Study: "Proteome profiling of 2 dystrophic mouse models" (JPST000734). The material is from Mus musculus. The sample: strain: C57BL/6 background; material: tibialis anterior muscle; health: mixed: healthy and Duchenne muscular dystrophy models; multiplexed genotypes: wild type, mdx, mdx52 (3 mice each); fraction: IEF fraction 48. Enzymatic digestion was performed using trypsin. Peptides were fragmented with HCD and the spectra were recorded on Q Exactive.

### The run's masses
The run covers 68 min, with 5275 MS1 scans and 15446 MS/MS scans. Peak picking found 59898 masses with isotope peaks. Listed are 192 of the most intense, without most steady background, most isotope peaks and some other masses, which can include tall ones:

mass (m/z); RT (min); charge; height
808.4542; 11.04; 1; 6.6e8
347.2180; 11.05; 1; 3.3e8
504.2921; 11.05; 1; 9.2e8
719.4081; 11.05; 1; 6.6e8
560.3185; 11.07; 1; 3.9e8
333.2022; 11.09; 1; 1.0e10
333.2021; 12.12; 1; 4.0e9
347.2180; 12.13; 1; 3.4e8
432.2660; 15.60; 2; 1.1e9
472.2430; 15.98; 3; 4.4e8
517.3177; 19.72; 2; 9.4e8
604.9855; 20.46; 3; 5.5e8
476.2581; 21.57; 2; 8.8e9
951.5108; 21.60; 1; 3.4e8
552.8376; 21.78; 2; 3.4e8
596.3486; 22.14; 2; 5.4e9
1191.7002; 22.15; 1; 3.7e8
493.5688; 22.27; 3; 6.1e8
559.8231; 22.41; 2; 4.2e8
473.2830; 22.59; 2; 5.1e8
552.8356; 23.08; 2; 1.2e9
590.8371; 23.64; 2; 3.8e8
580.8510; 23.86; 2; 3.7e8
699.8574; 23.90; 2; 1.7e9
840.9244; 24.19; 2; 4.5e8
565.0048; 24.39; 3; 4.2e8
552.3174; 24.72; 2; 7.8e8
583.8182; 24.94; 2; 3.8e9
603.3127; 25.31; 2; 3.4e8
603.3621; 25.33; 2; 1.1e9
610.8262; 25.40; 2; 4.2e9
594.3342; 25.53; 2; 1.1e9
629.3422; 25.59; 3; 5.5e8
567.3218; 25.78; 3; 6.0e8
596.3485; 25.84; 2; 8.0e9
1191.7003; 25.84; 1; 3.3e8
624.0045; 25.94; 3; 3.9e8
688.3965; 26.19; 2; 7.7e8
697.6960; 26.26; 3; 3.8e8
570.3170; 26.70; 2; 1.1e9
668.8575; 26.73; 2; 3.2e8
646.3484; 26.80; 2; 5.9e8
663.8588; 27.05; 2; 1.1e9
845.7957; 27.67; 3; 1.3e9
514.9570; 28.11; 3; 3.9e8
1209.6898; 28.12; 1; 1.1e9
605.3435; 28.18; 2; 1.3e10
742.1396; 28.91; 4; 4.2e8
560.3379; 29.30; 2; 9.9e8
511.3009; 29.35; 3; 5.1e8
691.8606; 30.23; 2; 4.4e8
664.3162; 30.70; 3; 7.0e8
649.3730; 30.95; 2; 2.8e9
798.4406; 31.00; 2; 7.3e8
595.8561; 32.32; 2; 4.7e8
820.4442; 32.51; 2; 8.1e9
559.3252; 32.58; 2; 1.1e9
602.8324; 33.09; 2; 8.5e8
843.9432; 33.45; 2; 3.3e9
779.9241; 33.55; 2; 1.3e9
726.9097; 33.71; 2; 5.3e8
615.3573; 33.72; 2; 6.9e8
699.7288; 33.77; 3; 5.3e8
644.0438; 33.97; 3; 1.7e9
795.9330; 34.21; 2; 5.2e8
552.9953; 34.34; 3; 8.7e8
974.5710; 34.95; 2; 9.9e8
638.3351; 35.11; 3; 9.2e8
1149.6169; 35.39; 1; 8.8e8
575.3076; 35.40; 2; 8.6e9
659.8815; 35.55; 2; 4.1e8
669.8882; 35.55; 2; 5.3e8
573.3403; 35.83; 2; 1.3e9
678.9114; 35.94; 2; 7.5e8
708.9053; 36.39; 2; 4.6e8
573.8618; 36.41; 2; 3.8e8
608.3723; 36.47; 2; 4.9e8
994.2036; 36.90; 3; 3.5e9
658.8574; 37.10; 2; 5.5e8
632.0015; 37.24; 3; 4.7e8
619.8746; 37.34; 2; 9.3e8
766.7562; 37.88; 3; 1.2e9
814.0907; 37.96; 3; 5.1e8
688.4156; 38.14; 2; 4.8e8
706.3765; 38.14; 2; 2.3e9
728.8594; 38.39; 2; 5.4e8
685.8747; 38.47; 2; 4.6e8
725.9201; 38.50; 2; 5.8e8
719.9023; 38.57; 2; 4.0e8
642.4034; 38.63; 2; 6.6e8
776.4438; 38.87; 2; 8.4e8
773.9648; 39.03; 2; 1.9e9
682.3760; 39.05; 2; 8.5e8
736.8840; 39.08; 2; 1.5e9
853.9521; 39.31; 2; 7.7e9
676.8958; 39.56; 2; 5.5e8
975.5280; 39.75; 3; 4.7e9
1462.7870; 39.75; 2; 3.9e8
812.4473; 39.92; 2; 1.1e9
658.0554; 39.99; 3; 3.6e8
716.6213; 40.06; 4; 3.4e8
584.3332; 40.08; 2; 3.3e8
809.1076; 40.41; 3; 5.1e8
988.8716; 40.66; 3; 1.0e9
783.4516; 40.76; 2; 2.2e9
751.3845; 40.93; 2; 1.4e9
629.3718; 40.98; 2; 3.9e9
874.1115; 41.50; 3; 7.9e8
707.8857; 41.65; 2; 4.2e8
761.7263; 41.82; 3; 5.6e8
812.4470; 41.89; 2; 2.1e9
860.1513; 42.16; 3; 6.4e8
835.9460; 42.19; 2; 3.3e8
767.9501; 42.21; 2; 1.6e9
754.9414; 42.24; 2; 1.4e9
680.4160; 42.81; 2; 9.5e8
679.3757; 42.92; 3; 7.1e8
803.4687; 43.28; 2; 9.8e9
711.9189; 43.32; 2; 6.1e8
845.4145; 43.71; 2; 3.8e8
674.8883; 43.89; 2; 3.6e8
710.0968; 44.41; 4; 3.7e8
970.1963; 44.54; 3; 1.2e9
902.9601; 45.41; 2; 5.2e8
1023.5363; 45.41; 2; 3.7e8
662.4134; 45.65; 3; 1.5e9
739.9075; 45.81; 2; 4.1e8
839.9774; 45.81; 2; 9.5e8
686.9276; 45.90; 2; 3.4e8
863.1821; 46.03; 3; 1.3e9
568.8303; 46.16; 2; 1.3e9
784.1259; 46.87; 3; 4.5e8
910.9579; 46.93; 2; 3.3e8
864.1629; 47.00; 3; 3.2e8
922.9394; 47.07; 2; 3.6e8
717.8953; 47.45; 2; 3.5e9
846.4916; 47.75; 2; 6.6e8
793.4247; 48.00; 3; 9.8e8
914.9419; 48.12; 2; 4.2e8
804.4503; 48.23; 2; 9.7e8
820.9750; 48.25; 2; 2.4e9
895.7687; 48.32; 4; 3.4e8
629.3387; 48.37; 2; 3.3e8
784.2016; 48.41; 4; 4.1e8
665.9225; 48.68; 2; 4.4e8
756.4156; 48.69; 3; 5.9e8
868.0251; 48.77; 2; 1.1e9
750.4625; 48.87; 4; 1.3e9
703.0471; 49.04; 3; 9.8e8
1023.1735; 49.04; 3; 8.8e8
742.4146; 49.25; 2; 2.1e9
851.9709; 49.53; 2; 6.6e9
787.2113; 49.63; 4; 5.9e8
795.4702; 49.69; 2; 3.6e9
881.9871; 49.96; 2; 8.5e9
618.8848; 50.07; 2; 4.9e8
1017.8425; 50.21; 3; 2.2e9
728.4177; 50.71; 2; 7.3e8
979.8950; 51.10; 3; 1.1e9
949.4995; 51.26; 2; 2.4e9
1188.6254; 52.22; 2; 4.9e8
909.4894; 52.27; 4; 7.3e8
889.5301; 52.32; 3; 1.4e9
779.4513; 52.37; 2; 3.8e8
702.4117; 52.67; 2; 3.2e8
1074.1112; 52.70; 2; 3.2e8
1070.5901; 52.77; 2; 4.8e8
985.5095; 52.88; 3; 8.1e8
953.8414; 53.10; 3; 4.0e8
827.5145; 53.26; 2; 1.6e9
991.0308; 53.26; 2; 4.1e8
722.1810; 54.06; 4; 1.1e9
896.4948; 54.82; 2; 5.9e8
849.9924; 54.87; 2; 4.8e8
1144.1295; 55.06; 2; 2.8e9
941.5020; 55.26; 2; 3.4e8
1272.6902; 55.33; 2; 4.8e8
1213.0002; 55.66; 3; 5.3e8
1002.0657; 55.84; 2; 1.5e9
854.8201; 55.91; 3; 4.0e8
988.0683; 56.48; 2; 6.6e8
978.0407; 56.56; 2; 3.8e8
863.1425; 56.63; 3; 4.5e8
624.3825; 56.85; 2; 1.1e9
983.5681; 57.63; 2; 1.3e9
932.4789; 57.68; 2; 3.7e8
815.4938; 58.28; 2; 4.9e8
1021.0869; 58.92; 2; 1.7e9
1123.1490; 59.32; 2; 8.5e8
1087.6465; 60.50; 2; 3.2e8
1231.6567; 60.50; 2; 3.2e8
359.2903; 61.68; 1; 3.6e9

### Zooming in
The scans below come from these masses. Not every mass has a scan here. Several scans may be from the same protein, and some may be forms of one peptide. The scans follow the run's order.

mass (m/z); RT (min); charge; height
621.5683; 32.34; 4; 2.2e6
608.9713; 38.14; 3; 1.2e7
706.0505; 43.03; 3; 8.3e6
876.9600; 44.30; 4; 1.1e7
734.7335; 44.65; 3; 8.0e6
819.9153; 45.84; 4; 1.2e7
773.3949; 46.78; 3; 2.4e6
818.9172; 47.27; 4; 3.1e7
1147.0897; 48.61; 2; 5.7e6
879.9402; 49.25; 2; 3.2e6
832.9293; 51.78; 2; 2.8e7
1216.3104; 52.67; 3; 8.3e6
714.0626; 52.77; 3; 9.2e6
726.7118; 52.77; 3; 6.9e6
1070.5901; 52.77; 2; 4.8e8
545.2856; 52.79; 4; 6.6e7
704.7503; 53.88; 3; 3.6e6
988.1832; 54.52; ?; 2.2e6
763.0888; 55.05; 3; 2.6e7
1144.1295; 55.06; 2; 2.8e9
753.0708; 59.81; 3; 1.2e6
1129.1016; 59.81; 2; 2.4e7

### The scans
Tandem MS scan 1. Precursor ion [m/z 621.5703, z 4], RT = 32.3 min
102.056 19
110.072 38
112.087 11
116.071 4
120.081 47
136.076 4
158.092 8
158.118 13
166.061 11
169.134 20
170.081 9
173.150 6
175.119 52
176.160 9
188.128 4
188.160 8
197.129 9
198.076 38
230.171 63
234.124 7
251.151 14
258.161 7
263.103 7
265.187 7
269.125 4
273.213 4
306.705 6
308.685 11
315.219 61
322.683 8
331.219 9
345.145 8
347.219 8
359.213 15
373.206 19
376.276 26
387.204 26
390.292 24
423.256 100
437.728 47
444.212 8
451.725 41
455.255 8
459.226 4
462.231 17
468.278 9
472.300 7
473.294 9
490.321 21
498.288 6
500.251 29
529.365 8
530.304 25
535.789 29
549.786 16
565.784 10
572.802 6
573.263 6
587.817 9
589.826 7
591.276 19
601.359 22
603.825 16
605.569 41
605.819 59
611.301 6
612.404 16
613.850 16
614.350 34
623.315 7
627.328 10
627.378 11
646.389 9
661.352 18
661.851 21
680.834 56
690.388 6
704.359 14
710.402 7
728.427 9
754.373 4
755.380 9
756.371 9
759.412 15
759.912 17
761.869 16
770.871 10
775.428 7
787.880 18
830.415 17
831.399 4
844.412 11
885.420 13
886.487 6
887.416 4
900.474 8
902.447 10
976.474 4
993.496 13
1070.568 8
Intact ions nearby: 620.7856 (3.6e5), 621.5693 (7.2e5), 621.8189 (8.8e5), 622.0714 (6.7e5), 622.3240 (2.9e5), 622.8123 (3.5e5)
Peptide matches:
1) [+229.1629]-EREEEPVFDVDSEM[+15.9949]R[+14.0157]K[+229.1629] (0.75)
2) [+229.1629]-EREEEPVFDVDSE[+14.0157]M[+15.9949]RK[+229.1629] (0.15)
Annotation (top candidate): 102.06 imm E; 112.09 imm R-NH3; 120.08 imm F; 230.17 whole tag; 258.16 b_2^2+; 265.19 y_2-NH3^2+; 315.22 y_3-CH4SO^2+; 322.68 b_3^2+; 331.22 a_1; 347.22 y_3^2+; 359.21 b_1; 376.28 y_1; 387.20 b_4^2+; 423.26 y_5-CH4SO^2+; 451.73 b_5^2+; 455.26 y_5^2+; 459.23 int(PVFD); 498.29 b_2-NH3; 500.25 b_6^2+; 529.37 y_2-NH3; 549.79 b_7^2+; 605.57 precursor-CH4SO^4+; 605.82 precursor-CH4SO^4+ 13C; 611.30 y_8-NH3^2+; 623.32 b_8^2+; 627.33 b_3-NH3; 680.83 b_9^2+; 756.37 b_4-NH3; 787.88 b_11^2+; 831.40 b_12^2+; 885.42 b_5-NH3; 902.45 b_5

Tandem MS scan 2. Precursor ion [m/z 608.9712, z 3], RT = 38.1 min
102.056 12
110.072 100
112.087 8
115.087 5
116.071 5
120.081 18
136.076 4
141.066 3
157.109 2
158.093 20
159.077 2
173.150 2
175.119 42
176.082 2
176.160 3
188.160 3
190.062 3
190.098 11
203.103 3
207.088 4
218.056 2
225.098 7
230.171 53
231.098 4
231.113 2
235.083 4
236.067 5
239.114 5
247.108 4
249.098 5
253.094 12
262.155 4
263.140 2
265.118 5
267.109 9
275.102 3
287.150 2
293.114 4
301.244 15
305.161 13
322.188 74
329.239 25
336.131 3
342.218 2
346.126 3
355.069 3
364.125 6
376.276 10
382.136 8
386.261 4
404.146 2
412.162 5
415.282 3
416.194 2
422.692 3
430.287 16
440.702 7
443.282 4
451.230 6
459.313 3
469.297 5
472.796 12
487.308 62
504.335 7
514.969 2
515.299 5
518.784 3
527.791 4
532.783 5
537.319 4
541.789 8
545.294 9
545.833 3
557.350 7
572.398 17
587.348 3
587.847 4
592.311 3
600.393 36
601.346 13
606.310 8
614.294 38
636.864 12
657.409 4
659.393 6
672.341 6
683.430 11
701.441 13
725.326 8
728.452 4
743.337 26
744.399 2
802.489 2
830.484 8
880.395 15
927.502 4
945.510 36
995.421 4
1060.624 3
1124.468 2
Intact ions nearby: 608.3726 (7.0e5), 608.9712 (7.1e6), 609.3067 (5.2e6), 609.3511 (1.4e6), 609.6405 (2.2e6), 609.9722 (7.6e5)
Peptide matches:
1) [+229.1629]-VTGLTEDHEYEFR (0.99)
Annotation: 102.06 imm E; 110.07 imm H; 112.09 imm R-NH3; 120.08 imm F; 136.08 imm Y; 141.07 int(TG-H2O); 157.11 y_1-H2O; 158.09 y_1-NH3; 159.08 int(TG); 175.12 y_1; 203.10 int(TE-CO); 225.10 int(DH-CO); 230.17 whole tag; 231.10 int(TE); 239.11 int(HE-CO); 249.10 int(HE-H2O); 253.09 int(DH); 265.12 int(EY-CO); 267.11 int(HE); 275.10 int(EY-H2O); 293.11 int(EY); 301.24 a_1; 305.16 y_2-NH3; 322.19 y_2; 329.24 b_1; 346.13 int(TED); 364.13 int(EDH-H2O); 382.14 int(EDH); 430.29 b_2; 440.70 y_6^2+; 451.23 y_3; 459.31 a_3; 469.30 b_3-H2O; 487.31 b_3; 532.78 b_8-H2O^2+; 541.79 b_8^2+; 572.40 a_4; 600.39 b_4; 606.31 b_9^2+; 614.29 y_4; 683.43 b_5-H2O; 701.44 b_5; 725.33 y_5-H2O; 743.34 y_5; 802.49 a_6; 830.48 b_6; 880.40 y_6; 927.50 b_7-H2O; 945.51 b_7; 995.42 y_7; 1124.47 y_8

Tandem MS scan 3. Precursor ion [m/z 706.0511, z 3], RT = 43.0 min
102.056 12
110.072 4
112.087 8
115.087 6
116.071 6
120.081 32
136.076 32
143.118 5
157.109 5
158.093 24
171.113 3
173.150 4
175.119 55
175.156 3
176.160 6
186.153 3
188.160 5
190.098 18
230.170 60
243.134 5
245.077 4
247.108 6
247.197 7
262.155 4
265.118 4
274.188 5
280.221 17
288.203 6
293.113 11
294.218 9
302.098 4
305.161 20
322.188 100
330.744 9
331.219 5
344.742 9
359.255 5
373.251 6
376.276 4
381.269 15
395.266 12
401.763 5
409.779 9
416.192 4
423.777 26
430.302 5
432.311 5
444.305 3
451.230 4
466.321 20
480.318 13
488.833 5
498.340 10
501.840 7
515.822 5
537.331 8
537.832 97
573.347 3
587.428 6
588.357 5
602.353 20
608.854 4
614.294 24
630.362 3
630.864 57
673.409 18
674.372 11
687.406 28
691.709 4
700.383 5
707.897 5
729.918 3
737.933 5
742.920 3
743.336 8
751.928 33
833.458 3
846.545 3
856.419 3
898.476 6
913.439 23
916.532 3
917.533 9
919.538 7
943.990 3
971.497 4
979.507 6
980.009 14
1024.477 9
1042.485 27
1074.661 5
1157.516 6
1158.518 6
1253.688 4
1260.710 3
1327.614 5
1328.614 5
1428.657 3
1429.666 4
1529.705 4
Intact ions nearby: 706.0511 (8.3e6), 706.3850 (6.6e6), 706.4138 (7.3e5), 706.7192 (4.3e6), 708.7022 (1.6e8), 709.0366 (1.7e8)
Peptide matches:
1) [+229.1629]-K[+229.1629]TTGLDEGLEYEFR (0.99)
Annotation: 102.06 imm E; 112.09 imm R-NH3; 120.08 imm F; 136.08 imm Y; 143.12 int(GL-CO); 157.11 y_1-H2O; 158.09 y_1-NH3; 171.11 int(GL); 175.12 y_1; 230.17 whole tag; 243.13 int(LE); 245.08 int(DE); 265.12 int(EY-CO); 293.11 int(EY); 294.22 b_1^2+; 302.10 int(DEG); 305.16 y_2-NH3; 322.19 y_2; 344.74 b_2^2+; 395.27 b_3^2+; 423.78 b_4^2+; 451.23 y_3; 480.32 b_5^2+; 537.83 b_6^2+; 587.43 b_1; 602.35 b_7^2+; 614.29 y_4; 630.86 b_8^2+; 687.41 b_9^2+; 742.92 b_10-H2O^2+; 743.34 y_5; 751.93 b_10^2+; 833.46 b_11^2+; 846.55 b_4; 856.42 y_6; 913.44 y_7; 1024.48 y_8-H2O; 1042.49 y_8; 1074.66 b_6; 1157.52 y_9; 1158.52 y_9 13C; 1260.71 b_8; 1327.61 y_11; 1328.61 y_11 13C; 1428.66 y_12; 1429.67 y_12 13C; 1529.71 y_13

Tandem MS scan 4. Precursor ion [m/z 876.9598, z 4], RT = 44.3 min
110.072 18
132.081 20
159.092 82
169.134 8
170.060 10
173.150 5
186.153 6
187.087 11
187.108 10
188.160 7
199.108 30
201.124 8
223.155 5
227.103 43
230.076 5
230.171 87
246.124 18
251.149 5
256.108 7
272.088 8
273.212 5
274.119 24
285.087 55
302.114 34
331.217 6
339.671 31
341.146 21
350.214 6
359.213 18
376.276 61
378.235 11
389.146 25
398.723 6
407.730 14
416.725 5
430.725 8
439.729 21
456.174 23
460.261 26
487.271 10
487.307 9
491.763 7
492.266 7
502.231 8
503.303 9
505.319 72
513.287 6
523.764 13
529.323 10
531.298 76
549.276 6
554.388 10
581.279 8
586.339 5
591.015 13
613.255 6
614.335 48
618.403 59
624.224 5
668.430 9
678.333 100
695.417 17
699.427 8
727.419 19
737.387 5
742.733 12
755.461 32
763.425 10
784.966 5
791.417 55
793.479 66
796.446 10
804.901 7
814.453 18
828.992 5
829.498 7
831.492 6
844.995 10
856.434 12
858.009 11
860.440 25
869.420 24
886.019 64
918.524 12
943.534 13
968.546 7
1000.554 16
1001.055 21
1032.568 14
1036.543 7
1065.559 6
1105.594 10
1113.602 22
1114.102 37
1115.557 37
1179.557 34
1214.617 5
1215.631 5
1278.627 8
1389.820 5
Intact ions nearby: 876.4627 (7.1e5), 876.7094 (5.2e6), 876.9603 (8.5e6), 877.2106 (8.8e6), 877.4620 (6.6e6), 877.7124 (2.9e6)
Peptide matches:
1) [+229.1629]-ETAM[+15.9949]LSWDVPENDGGAPVK[+229.1629]NYHIEK[+229.1629] at M+1 (0.99)
Annotation: 110.07 imm H; 159.09 imm W; 199.11 int(PE-CO); 201.12 int(LS); 223.16 int(HI-CO); 227.10 int(PE); 230.08 int(ND); 230.17 whole tag; 246.12 int(SW-CO); 251.15 int(HI); 256.11 int(SW-H2O); 274.12 int(SW); 302.11 int(WD); 331.22 a_1; 341.15 int(PEN); 359.21 b_1; 376.28 y_1; 378.24 y_4^2+; 389.15 int(SWD); 456.17 int(PEND); 460.26 b_2; 487.31 y_2-H2O; 502.23 int(LSWD); 503.30 a_3; 505.32 y_2; 513.29 b_3-H2O; 529.32 y_9^3+; 531.30 b_3; 554.39 int(PVK[+229.1629]); 591.02 y_12^3+; 614.34 b_4-CH4SO; 618.40 y_3; 668.43 int(PVK[+229.1629]N); 678.33 b_4; 695.42 y_7^2+; 727.42 b_5-CH4SO; 742.73 y_16^3+; 755.46 y_4; 763.43 a_5; 784.97 y_9-NH3^2+; 791.42 b_5; 793.48 y_9^2+; 814.45 b_6-CH4SO; 828.99 y_10^2+; 829.50 y_10^2+ 13C; 831.49 int(PVK[+229.1629]NY); 860.44 b_6-H2O; 886.02 y_12^2+; 918.52 y_5; 943.53 y_13^2+; 1000.55 y_14^2+; 1001.06 y_14^2+ 13C; 1032.57 y_6; 1113.60 y_16^2+; 1114.10 y_16^2+ 13C; 1115.56 b_8-CH4SO; 1179.56 b_8; 1278.63 b_9; 1389.82 y_7

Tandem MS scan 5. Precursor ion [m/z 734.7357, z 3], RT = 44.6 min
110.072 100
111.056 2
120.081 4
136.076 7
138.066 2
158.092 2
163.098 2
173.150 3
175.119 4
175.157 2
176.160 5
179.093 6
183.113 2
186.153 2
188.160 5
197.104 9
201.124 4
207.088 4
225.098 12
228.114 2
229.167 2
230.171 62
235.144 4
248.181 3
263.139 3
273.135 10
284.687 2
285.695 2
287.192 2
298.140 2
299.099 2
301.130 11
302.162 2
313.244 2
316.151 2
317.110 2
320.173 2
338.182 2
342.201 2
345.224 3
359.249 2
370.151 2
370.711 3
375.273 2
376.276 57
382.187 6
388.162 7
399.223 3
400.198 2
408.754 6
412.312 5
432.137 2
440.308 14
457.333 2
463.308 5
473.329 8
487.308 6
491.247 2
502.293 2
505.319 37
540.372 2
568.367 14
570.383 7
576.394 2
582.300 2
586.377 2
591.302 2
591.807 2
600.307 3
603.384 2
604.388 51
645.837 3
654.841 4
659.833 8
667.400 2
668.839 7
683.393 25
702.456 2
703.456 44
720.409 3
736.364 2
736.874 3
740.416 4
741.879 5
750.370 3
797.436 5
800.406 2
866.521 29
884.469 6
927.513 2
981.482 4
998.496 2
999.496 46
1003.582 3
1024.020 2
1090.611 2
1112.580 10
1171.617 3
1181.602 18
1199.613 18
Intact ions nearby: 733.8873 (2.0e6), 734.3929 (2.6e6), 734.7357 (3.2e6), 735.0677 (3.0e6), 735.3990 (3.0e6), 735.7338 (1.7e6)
Peptide matches:
1) [+229.1629]-PLQDGGSDISHYVVEK[+229.1629] (0.99)
Annotation: 110.07 imm H; 136.08 imm Y; 183.11 int(IS-H2O); 197.10 int(SH-CO); 201.12 int(IS); 207.09 int(SH-H2O); 225.10 int(SH); 230.17 whole tag; 235.14 int(YV-CO); 263.14 int(YV); 273.14 int(HY-CO); 298.14 int(SDI-H2O); 301.13 int(HY); 316.15 int(SDI); 317.11 int(DGGS); 320.17 int(ISH-H2O); 338.18 int(ISH); 359.25 y_1-NH3; 370.15 int(SHY-H2O); 376.28 y_1; 388.16 int(SHY); 400.20 int(HYV); 412.31 a_2; 440.31 b_2; 487.31 y_2-H2O; 491.25 int(YVVE); 502.29 y_6^2+; 505.32 y_2; 540.37 a_3; 568.37 b_3; 586.38 y_3-H2O; 604.39 y_3; 659.83 b_11-H2O^2+; 668.84 b_11^2+; 683.39 b_4; 703.46 y_4; 740.42 b_5; 750.37 b_12^2+; 797.44 b_6; 866.52 y_5; 884.47 b_7; 981.48 b_8-H2O; 999.50 b_8; 1003.58 y_6; 1090.61 y_7; 1112.58 b_9; 1171.62 a_10; 1181.60 b_10-H2O; 1199.61 b_10

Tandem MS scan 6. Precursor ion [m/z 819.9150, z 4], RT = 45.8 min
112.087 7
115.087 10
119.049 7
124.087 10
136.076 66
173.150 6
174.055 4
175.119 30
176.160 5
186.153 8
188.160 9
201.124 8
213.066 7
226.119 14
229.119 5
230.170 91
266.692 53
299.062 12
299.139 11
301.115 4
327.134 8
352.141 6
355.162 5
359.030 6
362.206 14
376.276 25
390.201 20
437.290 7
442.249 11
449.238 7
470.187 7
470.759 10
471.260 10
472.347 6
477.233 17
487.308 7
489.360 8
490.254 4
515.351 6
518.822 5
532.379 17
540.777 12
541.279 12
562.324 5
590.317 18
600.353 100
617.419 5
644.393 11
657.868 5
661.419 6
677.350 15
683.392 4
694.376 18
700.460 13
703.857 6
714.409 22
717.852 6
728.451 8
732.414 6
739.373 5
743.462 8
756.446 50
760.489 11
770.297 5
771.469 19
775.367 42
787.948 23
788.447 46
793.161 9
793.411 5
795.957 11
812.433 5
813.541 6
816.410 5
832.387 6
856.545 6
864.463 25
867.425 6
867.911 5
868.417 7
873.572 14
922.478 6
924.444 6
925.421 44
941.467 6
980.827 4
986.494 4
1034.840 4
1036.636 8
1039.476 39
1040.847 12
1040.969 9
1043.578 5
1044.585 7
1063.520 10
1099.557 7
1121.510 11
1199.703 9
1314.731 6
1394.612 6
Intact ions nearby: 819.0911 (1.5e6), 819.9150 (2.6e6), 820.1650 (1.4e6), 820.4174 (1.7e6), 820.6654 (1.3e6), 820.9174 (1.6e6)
Peptide matches:
1) [+229.1629]-C[+57.0215]SLSW[+3.9949]GRPQEDGGADIDYYIVEK[+229.1629]R (0.90)
Annotation: 112.09 imm R-NH3; 136.08 imm Y; 175.12 y_1; 201.12 int(SL); 226.12 int(PQ); 229.12 int(DI); 230.17 whole tag; 266.69 y_2^2+; 299.14 int(YY-CO); 301.12 int(DGGA); 327.13 int(YY); 355.16 int(PQE); 362.21 a_1; 390.20 b_1; 437.29 y_5^2+; 449.24 a_2; 470.19 int(PQED); 477.23 b_2; 487.31 int(EK[+229.1629]); 515.35 y_2-NH3; 518.82 y_6^2+; 532.38 y_2; 540.78 b_7^2+; 541.28 b_7^2+ 13C; 562.32 a_3; 590.32 b_3; 600.35 y_7^2+; 644.39 y_3-NH3; 657.87 y_8^2+; 661.42 y_3; 677.35 b_4; 714.41 y_9^2+; 717.85 b_10^2+; 743.46 y_4-NH3; 760.49 y_4; 775.37 b_11^2+; 832.39 b_13^2+; 856.55 y_5-NH3; 864.46 y_13^2+; 867.43 b_5; 867.91 b_14^2+; 868.42 b_14^2+ 13C; 873.57 y_5; 924.44 b_6; 925.42 b_15^2+; 986.49 y_15^2+; 1034.84 b_23^3+; 1036.64 y_6; 1039.48 b_17^2+; 1063.52 b_7-NH3; 1199.70 y_7; 1314.73 y_8

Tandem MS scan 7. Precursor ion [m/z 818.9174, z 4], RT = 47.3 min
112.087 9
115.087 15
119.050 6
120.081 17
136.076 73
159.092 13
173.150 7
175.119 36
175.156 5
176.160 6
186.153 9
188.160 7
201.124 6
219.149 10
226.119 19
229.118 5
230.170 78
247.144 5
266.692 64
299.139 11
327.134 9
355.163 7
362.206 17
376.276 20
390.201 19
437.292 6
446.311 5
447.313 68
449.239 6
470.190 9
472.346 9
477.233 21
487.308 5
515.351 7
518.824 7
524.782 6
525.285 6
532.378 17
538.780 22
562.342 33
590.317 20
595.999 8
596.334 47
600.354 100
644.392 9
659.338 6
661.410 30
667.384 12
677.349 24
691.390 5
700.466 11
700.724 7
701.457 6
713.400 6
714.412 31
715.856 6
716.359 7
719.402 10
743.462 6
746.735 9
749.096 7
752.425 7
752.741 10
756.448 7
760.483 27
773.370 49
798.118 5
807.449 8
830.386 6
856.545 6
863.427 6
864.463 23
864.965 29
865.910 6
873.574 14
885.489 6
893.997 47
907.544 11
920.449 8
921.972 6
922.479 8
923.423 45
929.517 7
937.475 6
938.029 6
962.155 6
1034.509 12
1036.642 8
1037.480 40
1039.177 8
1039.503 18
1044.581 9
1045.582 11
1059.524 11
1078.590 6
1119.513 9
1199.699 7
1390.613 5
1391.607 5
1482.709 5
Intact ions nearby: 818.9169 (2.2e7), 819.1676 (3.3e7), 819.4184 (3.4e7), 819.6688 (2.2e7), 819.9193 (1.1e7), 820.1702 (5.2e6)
Relative to scan 6, this peptide measures about 3.99 Da lighter. Shared peaks include that scan's y_5, y_5^2+, y_6, y_6^2+, y_7, y_7^2+, y_9^2+ and y_13^2+. Shifted by that mass, divided by the ion's charge: scan 6's b_5 to 863.43, b_6 to 920.45, b_7^2+ to 538.78, b_10^2+ to 715.86, b_11^2+ to 773.37.
Peptide matches:
1) [+229.1629]-C[+57.0215]SLSWGRPQEDGGADIDYYIVEK[+229.1629]R (0.99)
Annotation: 112.09 imm R-NH3; 136.08 imm Y; 159.09 imm W; 175.12 y_1; 201.12 int(SL); 226.12 int(PQ); 229.12 int(DI); 230.17 whole tag; 266.69 y_2^2+; 299.14 int(YY-CO); 327.13 int(YY); 355.16 int(PQE); 362.21 a_1; 390.20 b_1; 437.29 y_5^2+; 449.24 a_2; 470.19 int(PQED); 477.23 b_2; 487.31 int(EK[+229.1629]); 515.35 y_2-NH3; 518.82 y_6^2+; 532.38 y_2; 538.78 b_7^2+; 590.32 b_3; 600.35 y_7^2+; 644.39 y_3-NH3; 659.34 b_4-H2O; 677.35 b_4; 714.41 y_9^2+; 715.86 b_10^2+; 716.36 b_10^2+ 13C; 743.46 y_4-NH3; 760.48 y_4; 773.37 b_11^2+; 807.45 y_11^2+; 830.39 b_13^2+; 856.55 y_5-NH3; 863.43 b_5; 864.46 y_13^2+; 864.97 y_13^2+ 13C; 865.91 b_14^2+; 873.57 y_5; 920.45 b_6; 921.97 y_14^2+; 922.48 y_14^2+ 13C; 923.42 b_15^2+; 1036.64 y_6; 1037.48 b_17^2+; 1059.52 b_7-NH3; 1199.70 y_7

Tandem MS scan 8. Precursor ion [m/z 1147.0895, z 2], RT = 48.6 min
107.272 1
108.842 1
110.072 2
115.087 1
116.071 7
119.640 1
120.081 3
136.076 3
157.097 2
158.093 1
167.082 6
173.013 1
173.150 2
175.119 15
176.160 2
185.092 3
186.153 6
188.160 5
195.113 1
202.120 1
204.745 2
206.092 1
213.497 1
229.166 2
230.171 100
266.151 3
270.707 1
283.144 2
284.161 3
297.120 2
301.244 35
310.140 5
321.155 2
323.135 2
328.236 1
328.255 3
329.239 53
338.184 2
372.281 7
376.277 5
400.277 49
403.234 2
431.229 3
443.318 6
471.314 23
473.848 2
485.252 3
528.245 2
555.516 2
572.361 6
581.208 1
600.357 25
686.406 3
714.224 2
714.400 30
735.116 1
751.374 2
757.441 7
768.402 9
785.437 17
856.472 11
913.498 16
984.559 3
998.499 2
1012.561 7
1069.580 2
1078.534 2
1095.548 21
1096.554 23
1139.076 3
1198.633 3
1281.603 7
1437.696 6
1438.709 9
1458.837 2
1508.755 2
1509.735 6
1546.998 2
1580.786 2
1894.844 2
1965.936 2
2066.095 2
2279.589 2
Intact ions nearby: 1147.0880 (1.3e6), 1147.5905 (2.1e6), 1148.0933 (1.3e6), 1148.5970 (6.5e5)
Peptide matches:
1) [+229.1629]-VAAENAAGVGEPSE[+14.0157]PSVFYR (0.90)
Annotation: 120.08 imm F; 136.08 imm Y; 157.10 int(GV); 158.09 y_1-NH3; 167.08 int(PS-H2O); 175.12 y_1; 185.09 int(PS); 230.17 whole tag; 266.15 int(PSV-H2O); 284.16 int(PSV); 301.24 a_1; 321.16 y_2-NH3; 329.24 b_1; 338.18 y_2; 372.28 a_2; 400.28 b_2; 431.23 int(PSVF); 443.32 a_3; 471.31 b_3; 485.25 y_3; 572.36 a_4; 600.36 b_4; 686.41 a_5; 714.40 b_5; 751.37 y_6-NH3; 757.44 a_6; 768.40 y_6; 785.44 b_6; 856.47 b_7; 913.50 b_8; 998.50 y_8; 1012.56 b_9; 1069.58 b_10; 1078.53 y_9-NH3; 1095.55 y_9; 1096.55 y_9 13C; 1198.63 b_11; 1281.60 y_11; 1437.70 y_13; 1438.71 y_13 13C; 1508.76 y_14

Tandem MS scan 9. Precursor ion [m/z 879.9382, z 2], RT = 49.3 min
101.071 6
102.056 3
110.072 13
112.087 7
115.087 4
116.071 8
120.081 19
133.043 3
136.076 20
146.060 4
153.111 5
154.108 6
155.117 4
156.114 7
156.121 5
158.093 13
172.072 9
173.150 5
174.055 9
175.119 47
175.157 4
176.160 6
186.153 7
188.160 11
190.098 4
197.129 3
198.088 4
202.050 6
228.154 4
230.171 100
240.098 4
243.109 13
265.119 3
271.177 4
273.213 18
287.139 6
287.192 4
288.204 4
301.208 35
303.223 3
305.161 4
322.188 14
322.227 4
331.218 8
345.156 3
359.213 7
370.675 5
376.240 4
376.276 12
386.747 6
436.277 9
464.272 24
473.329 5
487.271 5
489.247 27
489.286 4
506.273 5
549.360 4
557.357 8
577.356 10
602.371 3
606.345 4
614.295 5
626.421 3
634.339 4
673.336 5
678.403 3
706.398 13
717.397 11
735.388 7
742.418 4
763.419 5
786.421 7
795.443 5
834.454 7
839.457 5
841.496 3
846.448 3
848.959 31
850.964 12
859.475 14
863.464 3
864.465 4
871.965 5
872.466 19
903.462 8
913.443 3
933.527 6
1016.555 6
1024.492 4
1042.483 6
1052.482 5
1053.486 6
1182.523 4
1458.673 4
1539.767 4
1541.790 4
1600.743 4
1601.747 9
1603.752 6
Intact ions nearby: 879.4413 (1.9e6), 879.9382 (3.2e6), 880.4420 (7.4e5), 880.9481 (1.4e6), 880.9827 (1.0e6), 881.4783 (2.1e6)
Compared with scan 3, the neutral mass is about 357.27 Da lighter. Shared peaks include scan 3's y_1, y_2, y_4, y_7 and y_8. Shifted by that mass: scan 3's b_4 to 489.29 (b_3 here), b_6 to 717.40 (b_5 here).
Peptide matches:
1) [+229.1629]-TTGLDEGLEYEFR (0.90)
Annotation: 102.06 imm E; 112.09 imm R-NH3; 120.08 imm F; 136.08 imm Y; 158.09 y_1-NH3; 175.12 y_1; 230.17 whole tag; 303.22 a_1; 305.16 y_2-NH3; 322.19 y_2; 331.22 b_1; 489.29 b_3; 602.37 b_4; 614.30 y_4; 717.40 b_5; 846.45 b_6; 903.46 b_7; 913.44 y_7; 1016.56 b_8; 1042.48 y_8

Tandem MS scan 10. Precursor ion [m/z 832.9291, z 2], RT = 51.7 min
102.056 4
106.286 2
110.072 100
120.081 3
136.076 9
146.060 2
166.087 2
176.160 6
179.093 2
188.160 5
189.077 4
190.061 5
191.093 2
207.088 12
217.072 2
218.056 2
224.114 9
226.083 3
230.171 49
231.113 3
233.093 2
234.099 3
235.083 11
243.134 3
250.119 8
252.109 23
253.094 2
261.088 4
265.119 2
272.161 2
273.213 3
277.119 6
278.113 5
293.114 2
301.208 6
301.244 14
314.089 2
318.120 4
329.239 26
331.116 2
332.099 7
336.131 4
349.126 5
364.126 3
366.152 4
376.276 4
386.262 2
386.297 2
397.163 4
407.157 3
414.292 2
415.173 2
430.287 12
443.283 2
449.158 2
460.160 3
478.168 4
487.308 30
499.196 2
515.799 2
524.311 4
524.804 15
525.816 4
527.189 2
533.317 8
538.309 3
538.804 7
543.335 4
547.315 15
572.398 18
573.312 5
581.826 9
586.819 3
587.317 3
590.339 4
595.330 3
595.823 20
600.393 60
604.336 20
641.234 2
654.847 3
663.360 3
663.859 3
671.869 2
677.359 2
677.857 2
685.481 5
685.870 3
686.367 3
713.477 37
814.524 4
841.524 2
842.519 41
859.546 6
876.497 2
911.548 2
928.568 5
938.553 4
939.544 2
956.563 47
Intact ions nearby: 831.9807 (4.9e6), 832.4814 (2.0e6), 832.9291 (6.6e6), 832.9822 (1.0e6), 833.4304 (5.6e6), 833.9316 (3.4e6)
Peptide matches:
1) [+229.1629]-VTGLLENHNYEF (0.99)
Annotation: 102.06 imm E; 110.07 imm H; 120.08 imm F; 136.08 imm Y; 166.09 y_1; 224.11 int(NH-CO); 230.17 whole tag; 243.13 int(LE); 250.12 int(NY-CO); 252.11 int(NH); 265.12 int(YE-CO); 272.16 int(TGL); 277.12 y_2-H2O; 278.11 int(NY); 293.11 int(YE); 301.24 a_1; 329.24 b_1; 366.15 int(NHN); 407.16 int(NYE); 415.17 int(HNY); 430.29 b_2; 487.31 b_3; 538.31 b_8-H2O^2+; 538.80 b_8-NH3^2+; 547.32 b_8^2+; 572.40 a_4; 595.33 b_9-H2O^2+; 595.82 b_9-NH3^2+; 600.39 b_4; 604.34 b_9^2+; 677.36 b_10-NH3^2+; 677.86 b_10-NH3^2+ 13C; 685.48 a_5; 685.87 b_10^2+; 686.37 b_10^2+ 13C; 713.48 b_5; 814.52 a_6; 842.52 b_6; 928.57 a_7; 938.55 b_7-H2O; 939.54 b_7-NH3; 956.56 b_7

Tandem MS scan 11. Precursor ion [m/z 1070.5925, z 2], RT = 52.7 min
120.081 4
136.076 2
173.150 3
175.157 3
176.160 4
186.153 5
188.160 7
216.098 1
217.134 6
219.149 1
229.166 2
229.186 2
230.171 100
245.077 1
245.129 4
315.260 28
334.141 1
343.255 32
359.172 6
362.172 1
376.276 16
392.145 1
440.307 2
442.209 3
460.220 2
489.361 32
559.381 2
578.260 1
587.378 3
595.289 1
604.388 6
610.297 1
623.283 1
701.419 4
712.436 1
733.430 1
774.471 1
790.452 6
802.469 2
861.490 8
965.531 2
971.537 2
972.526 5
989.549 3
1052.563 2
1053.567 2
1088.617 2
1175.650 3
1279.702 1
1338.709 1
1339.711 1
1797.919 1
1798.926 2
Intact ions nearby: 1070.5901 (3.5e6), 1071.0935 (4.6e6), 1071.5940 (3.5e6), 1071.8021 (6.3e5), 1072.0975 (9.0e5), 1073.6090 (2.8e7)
Peptide matches:
1) [+229.1629]-LPFNTYSVQAGEDLK[+229.1629] (0.99)
Annotation: 120.08 imm F; 136.08 imm Y; 216.10 int(NT); 217.13 int(PF-CO); 230.17 whole tag; 245.08 int(ED); 245.13 int(PF); 315.26 a_1; 343.26 b_1; 359.17 int(PFN); 376.28 y_1; 440.31 b_2; 460.22 int(PFNT); 489.36 y_2; 559.38 a_3; 587.38 b_3; 604.39 y_3; 623.28 int(PFNTY); 701.42 b_4; 733.43 y_4; 774.47 a_5; 790.45 y_5; 802.47 b_5; 861.49 y_6; 965.53 b_6; 971.54 y_7-H2O; 972.53 y_7-NH3; 989.55 y_7; 1052.56 b_7; 1053.57 b_7 13C; 1088.62 y_8; 1175.65 y_9; 1279.70 b_9; 1338.71 y_10; 1339.71 y_10 13C; 1797.92 y_14; 1798.93 y_14 13C

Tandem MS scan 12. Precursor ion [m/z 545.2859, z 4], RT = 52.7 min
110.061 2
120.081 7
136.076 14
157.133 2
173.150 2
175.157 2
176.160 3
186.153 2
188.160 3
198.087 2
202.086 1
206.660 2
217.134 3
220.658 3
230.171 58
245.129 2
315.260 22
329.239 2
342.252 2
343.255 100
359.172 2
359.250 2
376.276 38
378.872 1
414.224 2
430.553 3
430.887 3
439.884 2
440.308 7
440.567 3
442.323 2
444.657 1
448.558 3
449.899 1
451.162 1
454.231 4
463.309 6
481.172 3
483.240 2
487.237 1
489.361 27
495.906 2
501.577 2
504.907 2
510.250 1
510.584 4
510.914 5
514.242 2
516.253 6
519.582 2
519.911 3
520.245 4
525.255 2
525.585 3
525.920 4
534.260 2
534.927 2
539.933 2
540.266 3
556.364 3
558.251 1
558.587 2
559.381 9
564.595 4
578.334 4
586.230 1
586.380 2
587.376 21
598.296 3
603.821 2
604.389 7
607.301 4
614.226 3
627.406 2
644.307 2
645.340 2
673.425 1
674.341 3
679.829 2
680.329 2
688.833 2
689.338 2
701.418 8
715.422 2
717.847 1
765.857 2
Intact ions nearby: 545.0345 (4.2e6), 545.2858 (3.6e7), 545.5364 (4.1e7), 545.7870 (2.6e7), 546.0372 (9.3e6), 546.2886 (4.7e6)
Relative to scan 11, the neutral mass is about 37.94 Da heavier. Recurring here: scan 11's b_1, b_2, b_3, b_4, y_1, y_2 and y_3.
Peptide matches:
1) [+229.1629]-LPFNTYSVQAGEDLK[+229.1629], carrying a calcium ion in place of two protons (+37.947 Da) at an undetermined site (0.90)
Annotation: 120.08 imm F; 136.08 imm Y; 217.13 int(PF-CO); 230.17 whole tag; 245.13 int(PF); 315.26 a_1; 343.26 b_1; 359.17 int(PFN); 359.25 y_1-NH3; 376.28 y_1; 440.31 b_2; 489.36 y_2; 559.38 a_3; 586.38 y_3-H2O; 587.38 b_3; 598.30 y_9-H2O^2+; 604.39 y_3; 607.30 y_9^2+; 673.43 a_4; 679.83 y_10-H2O^2+; 680.33 y_10-H2O^2+ 13C; 688.83 y_10^2+; 689.34 y_10^2+ 13C; 701.42 b_4

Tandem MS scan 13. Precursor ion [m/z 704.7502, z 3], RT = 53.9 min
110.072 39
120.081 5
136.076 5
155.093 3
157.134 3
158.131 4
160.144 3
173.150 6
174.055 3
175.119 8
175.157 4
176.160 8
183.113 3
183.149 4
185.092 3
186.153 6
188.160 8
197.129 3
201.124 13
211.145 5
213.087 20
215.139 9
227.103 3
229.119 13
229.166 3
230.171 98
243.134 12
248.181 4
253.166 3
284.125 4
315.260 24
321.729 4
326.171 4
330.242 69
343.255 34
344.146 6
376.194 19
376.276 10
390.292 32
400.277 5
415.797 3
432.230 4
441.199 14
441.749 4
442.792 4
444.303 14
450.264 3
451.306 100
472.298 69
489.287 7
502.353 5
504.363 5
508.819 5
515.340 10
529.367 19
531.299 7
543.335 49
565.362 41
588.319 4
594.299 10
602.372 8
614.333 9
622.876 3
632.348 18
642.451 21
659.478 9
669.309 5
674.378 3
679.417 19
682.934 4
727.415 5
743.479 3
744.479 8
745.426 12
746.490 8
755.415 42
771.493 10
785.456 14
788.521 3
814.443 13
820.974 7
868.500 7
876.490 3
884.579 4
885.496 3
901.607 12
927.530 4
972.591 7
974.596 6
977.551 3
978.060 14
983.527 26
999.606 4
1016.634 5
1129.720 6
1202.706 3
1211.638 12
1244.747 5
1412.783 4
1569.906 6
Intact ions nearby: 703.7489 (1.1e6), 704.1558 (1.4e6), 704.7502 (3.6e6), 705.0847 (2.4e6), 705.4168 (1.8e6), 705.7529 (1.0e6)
Peptide matches:
1) [+229.1629]-LEAPDIDLDLELR[+14.0157]K[+229.1629] (0.90)
Annotation: 185.09 int(PD-CO); 201.12 int(DI-CO); 213.09 int(PD); 215.14 int(LE-CO); 229.12 int(DI); 230.17 whole tag; 243.13 int(LE); 284.13 int(APD); 315.26 a_1; 321.73 y_3-NH3^2+; 326.17 int(PDI); 330.24 y_3^2+; 343.26 b_1; 344.15 int(DID); 376.28 y_1; 441.20 int(PDID); 442.79 y_5-NH3^2+; 444.30 a_2; 451.31 y_5^2+; 472.30 b_2; 508.82 y_6^2+; 515.34 a_3; 529.37 y_2-NH3; 543.34 b_3; 565.36 y_7^2+; 622.88 y_8^2+; 642.45 y_3-NH3; 659.48 y_3; 669.31 int(PDIDLD); 679.42 y_9^2+; 727.42 a_5; 755.42 b_5; 771.49 y_4-NH3; 785.46 y_11^2+; 788.52 y_4; 820.97 y_12^2+; 868.50 b_6; 876.49 y_13-H2O^2+; 884.58 y_5-NH3; 885.50 y_13^2+; 901.61 y_5; 983.53 b_7; 999.61 y_6-NH3; 1016.63 y_6; 1129.72 y_7; 1211.64 b_9; 1244.75 y_8; 1569.91 y_11

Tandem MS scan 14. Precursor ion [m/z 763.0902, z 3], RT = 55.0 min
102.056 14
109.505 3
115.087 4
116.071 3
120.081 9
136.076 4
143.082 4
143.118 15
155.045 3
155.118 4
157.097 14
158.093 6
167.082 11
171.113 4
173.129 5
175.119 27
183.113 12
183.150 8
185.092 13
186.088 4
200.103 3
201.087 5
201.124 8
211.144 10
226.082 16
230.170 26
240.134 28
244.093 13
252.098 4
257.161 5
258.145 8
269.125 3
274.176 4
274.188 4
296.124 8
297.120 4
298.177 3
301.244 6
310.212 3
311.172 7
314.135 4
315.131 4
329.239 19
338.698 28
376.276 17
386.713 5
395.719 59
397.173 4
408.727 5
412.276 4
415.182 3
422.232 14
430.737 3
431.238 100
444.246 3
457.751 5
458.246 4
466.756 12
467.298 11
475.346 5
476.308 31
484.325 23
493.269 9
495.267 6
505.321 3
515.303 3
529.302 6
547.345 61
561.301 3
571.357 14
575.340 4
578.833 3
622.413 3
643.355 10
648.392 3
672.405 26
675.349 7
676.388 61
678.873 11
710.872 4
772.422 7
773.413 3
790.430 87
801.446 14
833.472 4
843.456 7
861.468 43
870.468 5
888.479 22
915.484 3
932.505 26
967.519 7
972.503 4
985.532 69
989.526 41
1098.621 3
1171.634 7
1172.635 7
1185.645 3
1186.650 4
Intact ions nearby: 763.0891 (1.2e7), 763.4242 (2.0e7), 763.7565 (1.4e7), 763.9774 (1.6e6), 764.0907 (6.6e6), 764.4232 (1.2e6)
Peptide matches:
1) [+229.1629]-VFAENAAGLSLPSETSPLVR (0.99)
Annotation: 102.06 imm E; 115.09 int(AA-CO); 120.08 imm F; 143.08 int(AA); 143.12 int(GL-CO); 157.10 int(PS-CO); 158.09 y_1-NH3; 167.08 int(PS-H2O); 171.11 int(GL); 173.13 int(LS-CO); 175.12 y_1; 183.11 int(LS-H2O); 183.15 int(LP-CO); 185.09 int(PS); 186.09 int(NA); 200.10 int(AAG); 201.09 int(AE); 201.12 int(LS); 211.14 int(LP); 226.08 int(EN-H2O); 230.17 whole tag; 240.13 int(GLS-H2O); 244.09 int(EN); 257.16 y_2-NH3; 258.15 int(GLS); 274.19 y_2; 296.12 int(PSE-H2O); 297.12 int(AEN-H2O); 298.18 int(SLP); 301.24 a_1; 310.21 int(PLV); 314.14 int(PSE); 315.13 int(AEN); 329.24 b_1; 415.18 int(PSET); 467.30 y_4-NH3; 476.31 b_2; 484.33 y_4; 493.27 y_9^2+; 547.35 b_3; 571.36 y_5; 648.39 a_4; 672.41 y_6; 676.39 b_4; 772.42 b_5-H2O; 790.43 b_5; 801.45 y_7; 833.47 a_6; 843.46 b_6-H2O; 861.47 b_6; 870.47 y_8-H2O; 888.48 y_8; 915.48 b_7-NH3; 932.51 b_7; 967.52 y_9-H2O; 972.50 b_8-NH3; 985.53 y_9; 989.53 b_8; 1098.62 y_10; 1171.63 b_10-H2O; 1172.64 b_10-H2O 13C; 1185.65 y_11; 1186.65 y_11 13C

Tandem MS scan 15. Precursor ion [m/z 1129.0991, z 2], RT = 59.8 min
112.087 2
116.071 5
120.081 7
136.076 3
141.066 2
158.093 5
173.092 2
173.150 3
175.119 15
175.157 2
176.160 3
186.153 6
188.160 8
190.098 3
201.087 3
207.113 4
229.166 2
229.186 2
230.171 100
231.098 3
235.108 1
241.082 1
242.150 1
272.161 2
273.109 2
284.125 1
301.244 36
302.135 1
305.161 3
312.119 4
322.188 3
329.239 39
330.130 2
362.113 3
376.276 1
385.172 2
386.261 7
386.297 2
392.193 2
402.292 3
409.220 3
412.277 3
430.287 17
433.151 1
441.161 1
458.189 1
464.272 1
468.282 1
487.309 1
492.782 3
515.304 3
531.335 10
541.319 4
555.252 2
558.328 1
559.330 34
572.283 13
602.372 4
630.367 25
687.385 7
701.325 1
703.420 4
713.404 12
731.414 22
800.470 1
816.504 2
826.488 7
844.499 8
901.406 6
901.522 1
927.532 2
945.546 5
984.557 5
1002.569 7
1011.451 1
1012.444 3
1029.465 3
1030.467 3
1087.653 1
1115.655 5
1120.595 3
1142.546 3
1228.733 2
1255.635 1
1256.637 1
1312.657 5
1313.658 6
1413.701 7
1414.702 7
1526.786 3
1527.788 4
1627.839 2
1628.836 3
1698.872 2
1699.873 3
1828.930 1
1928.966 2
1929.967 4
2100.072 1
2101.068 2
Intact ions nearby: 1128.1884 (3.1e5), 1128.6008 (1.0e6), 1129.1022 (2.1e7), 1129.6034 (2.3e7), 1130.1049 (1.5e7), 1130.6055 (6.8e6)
Peptide matches:
1) [+229.1629]-VTEATITGLIQGE[+14.0157]EYSFR (0.85)
Annotation: 112.09 imm R-NH3; 120.08 imm F; 136.08 imm Y; 158.09 y_1-NH3; 173.09 int(AT); 175.12 y_1; 201.09 int(EA); 207.11 int(SF-CO); 230.17 whole tag; 231.10 int(TE); 235.11 int(SF); 242.15 int(IQ); 272.16 int(ITG); 273.11 int(E[+14.0157]E); 284.13 int(TEA-H2O); 301.24 a_1; 302.14 int(TEA); 305.16 y_2-NH3; 312.12 int(GE[+14.0157]E-H2O); 322.19 y_2; 329.24 b_1; 330.13 int(GE[+14.0157]E); 392.19 y_3-NH3; 402.29 a_2; 409.22 y_3; 412.28 b_2-H2O; 430.29 b_2; 458.19 int(QGE[+14.0157]E); 531.34 a_3; 541.32 b_3-H2O; 555.25 y_4-NH3; 559.33 b_3; 572.28 y_4; 602.37 a_4; 630.37 b_4; 701.33 y_5; 703.42 a_5; 713.40 b_5-H2O; 731.41 b_5; 816.50 a_6; 826.49 b_6-H2O; 844.50 b_6; 901.41 y_7; 927.53 b_7-H2O; 945.55 b_7; 984.56 b_8-H2O; 1002.57 b_8; 1011.45 y_8-H2O; 1012.44 y_8-NH3; 1029.47 y_8; 1030.47 y_8 13C; 1087.65 a_9; 1115.66 b_9; 1120.60 precursor-NH3^2+; 1142.55 y_9; 1228.73 b_10; 1255.64 y_10; 1256.64 y_10 13C; 1312.66 y_11; 1313.66 y_11 13C; 1413.70 y_12; 1414.70 y_12 13C; 1526.79 y_13; 1527.79 y_13 13C; 1627.84 y_14; 1628.84 y_14 13C; 1698.87 y_15; 1699.87 y_15 13C; 1928.97 y_17; 1929.97 y_17 13C

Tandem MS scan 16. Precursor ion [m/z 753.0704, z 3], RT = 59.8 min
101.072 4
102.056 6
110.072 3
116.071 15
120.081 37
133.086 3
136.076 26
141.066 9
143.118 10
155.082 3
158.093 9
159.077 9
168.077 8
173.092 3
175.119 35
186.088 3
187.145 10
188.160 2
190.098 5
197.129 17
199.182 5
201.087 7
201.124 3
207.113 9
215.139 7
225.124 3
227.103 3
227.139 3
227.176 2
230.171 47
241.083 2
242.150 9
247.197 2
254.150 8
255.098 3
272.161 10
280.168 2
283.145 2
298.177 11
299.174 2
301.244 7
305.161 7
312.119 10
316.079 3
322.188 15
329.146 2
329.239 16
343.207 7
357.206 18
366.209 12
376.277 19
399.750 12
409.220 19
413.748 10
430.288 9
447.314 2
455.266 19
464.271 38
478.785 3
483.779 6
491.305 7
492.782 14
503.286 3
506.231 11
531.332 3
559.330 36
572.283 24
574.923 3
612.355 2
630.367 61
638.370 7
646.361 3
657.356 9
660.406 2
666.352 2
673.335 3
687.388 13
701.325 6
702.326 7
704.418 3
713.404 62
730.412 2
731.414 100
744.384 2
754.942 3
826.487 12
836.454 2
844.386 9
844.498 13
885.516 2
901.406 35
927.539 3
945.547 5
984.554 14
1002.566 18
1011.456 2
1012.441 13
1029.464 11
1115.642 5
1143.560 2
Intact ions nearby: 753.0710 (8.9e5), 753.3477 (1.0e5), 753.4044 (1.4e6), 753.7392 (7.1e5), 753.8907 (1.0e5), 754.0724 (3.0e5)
The same neutral mass as scan 15, at another charge and at about the same time. Shared peaks include scan 15's b_9, y_1, y_2, y_3, y_4, y_5, y_7 and y_8.
Peptide matches:
1) [+229.1629]-VTEATITGLIQGE[+14.0157]EYSFR (0.85)
Annotation: 101.07 imm Q; 102.06 imm E; 120.08 imm F; 136.08 imm Y; 141.07 int(TG-H2O); 155.08 int(AT-H2O); 158.09 y_1-NH3; 159.08 int(TG); 173.09 int(AT); 175.12 y_1; 186.09 int(QG); 187.15 int(TI-CO); 197.13 int(TI-H2O); 199.18 int(LI-CO); 201.09 int(EA); 215.14 int(TI); 227.18 int(LI); 230.17 whole tag; 242.15 int(IQ); 254.15 int(ITG-H2O); 272.16 int(ITG); 299.17 int(IQG); 301.24 a_1; 305.16 y_2-NH3; 322.19 y_2; 329.15 int(QGE[+14.0157]); 329.24 b_1; 409.22 y_3; 430.29 b_2; 506.23 y_8-H2O^2+; 531.33 a_3; 559.33 b_3; 572.28 y_4; 612.36 b_4-H2O; 630.37 b_4; 701.33 y_5; 713.40 b_5-H2O; 731.41 b_5; 826.49 b_6-H2O; 844.39 y_6; 844.50 b_6; 901.41 y_7; 927.54 b_7-H2O; 945.55 b_7; 984.55 b_8-H2O; 1002.57 b_8; 1011.46 y_8-H2O; 1012.44 y_8-NH3; 1029.46 y_8; 1115.64 b_9

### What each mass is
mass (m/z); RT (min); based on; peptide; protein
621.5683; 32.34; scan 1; [+229.1629]-EREEEPVFDVDSEM[+15.9949]R[+14.0157]K[+229.1629] (site uncertain); Ttn
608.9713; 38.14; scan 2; [+229.1629]-VTGLTEDHEYEFR; Ttn
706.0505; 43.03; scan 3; [+229.1629]-K[+229.1629]TTGLDEGLEYEFR; Ttn
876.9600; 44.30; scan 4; [+229.1629]-ETAM[+15.9949]LSWDVPENDGGAPVK[+229.1629]NYHIEK[+229.1629] at M+1; Ttn
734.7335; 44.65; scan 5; [+229.1629]-PLQDGGSDISHYVVEK[+229.1629]; Ttn
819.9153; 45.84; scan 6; [+229.1629]-C[+57.0215]SLSW[+3.9949]GRPQEDGGADIDYYIVEK[+229.1629]R; Ttn
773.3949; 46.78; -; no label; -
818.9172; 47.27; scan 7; [+229.1629]-C[+57.0215]SLSWGRPQEDGGADIDYYIVEK[+229.1629]R; Ttn
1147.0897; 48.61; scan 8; [+229.1629]-VAAENAAGVGEPSE[+14.0157]PSVFYR; Ttn
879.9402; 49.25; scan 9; [+229.1629]-TTGLDEGLEYEFR; Ttn
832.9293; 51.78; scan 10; [+229.1629]-VTGLLENHNYEF; Ttn
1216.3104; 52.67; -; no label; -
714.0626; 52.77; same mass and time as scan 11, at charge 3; [+229.1629]-LPFNTYSVQAGEDLK[+229.1629]; Ttn
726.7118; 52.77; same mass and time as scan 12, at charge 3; [+229.1629]-LPFNTYSVQAGEDLK[+229.1629] + a calcium ion in place of two protons (+37.947 Da) (site open); Ttn
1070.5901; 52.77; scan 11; [+229.1629]-LPFNTYSVQAGEDLK[+229.1629]; Ttn
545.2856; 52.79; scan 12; [+229.1629]-LPFNTYSVQAGEDLK[+229.1629] plus a calcium ion in place of two protons (+37.947 Da), site not determined; Ttn
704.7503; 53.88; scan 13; [+229.1629]-LEAPDIDLDLELR[+14.0157]K[+229.1629]; Ttn
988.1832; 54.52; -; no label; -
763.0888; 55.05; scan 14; [+229.1629]-VFAENAAGLSLPSETSPLVR; Ttn
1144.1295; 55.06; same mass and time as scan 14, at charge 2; [+229.1629]-VFAENAAGLSLPSETSPLVR; Ttn
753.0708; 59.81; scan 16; [+229.1629]-VTEATITGLIQGE[+14.0157]EYSFR; Ttn
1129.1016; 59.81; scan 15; [+229.1629]-VTEATITGLIQGE[+14.0157]EYSFR; Ttn

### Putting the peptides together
- Scans 1, 2, 3, 4, 5, 6, 7, 8, 9, 10, 11, 12, 13, 14, 15 and 16: 13 peptides of Titin (Ttn, A2ASS6). These scans cover residues 23892-23909, 24587-24598, 24726-24739, 25532-25547, 25669-25681, 26105-26119, 26354-26367, 26765-26784, 27689-27712, 27846-27865, 27968-27983 and 28081-28105 of its 35213 residues.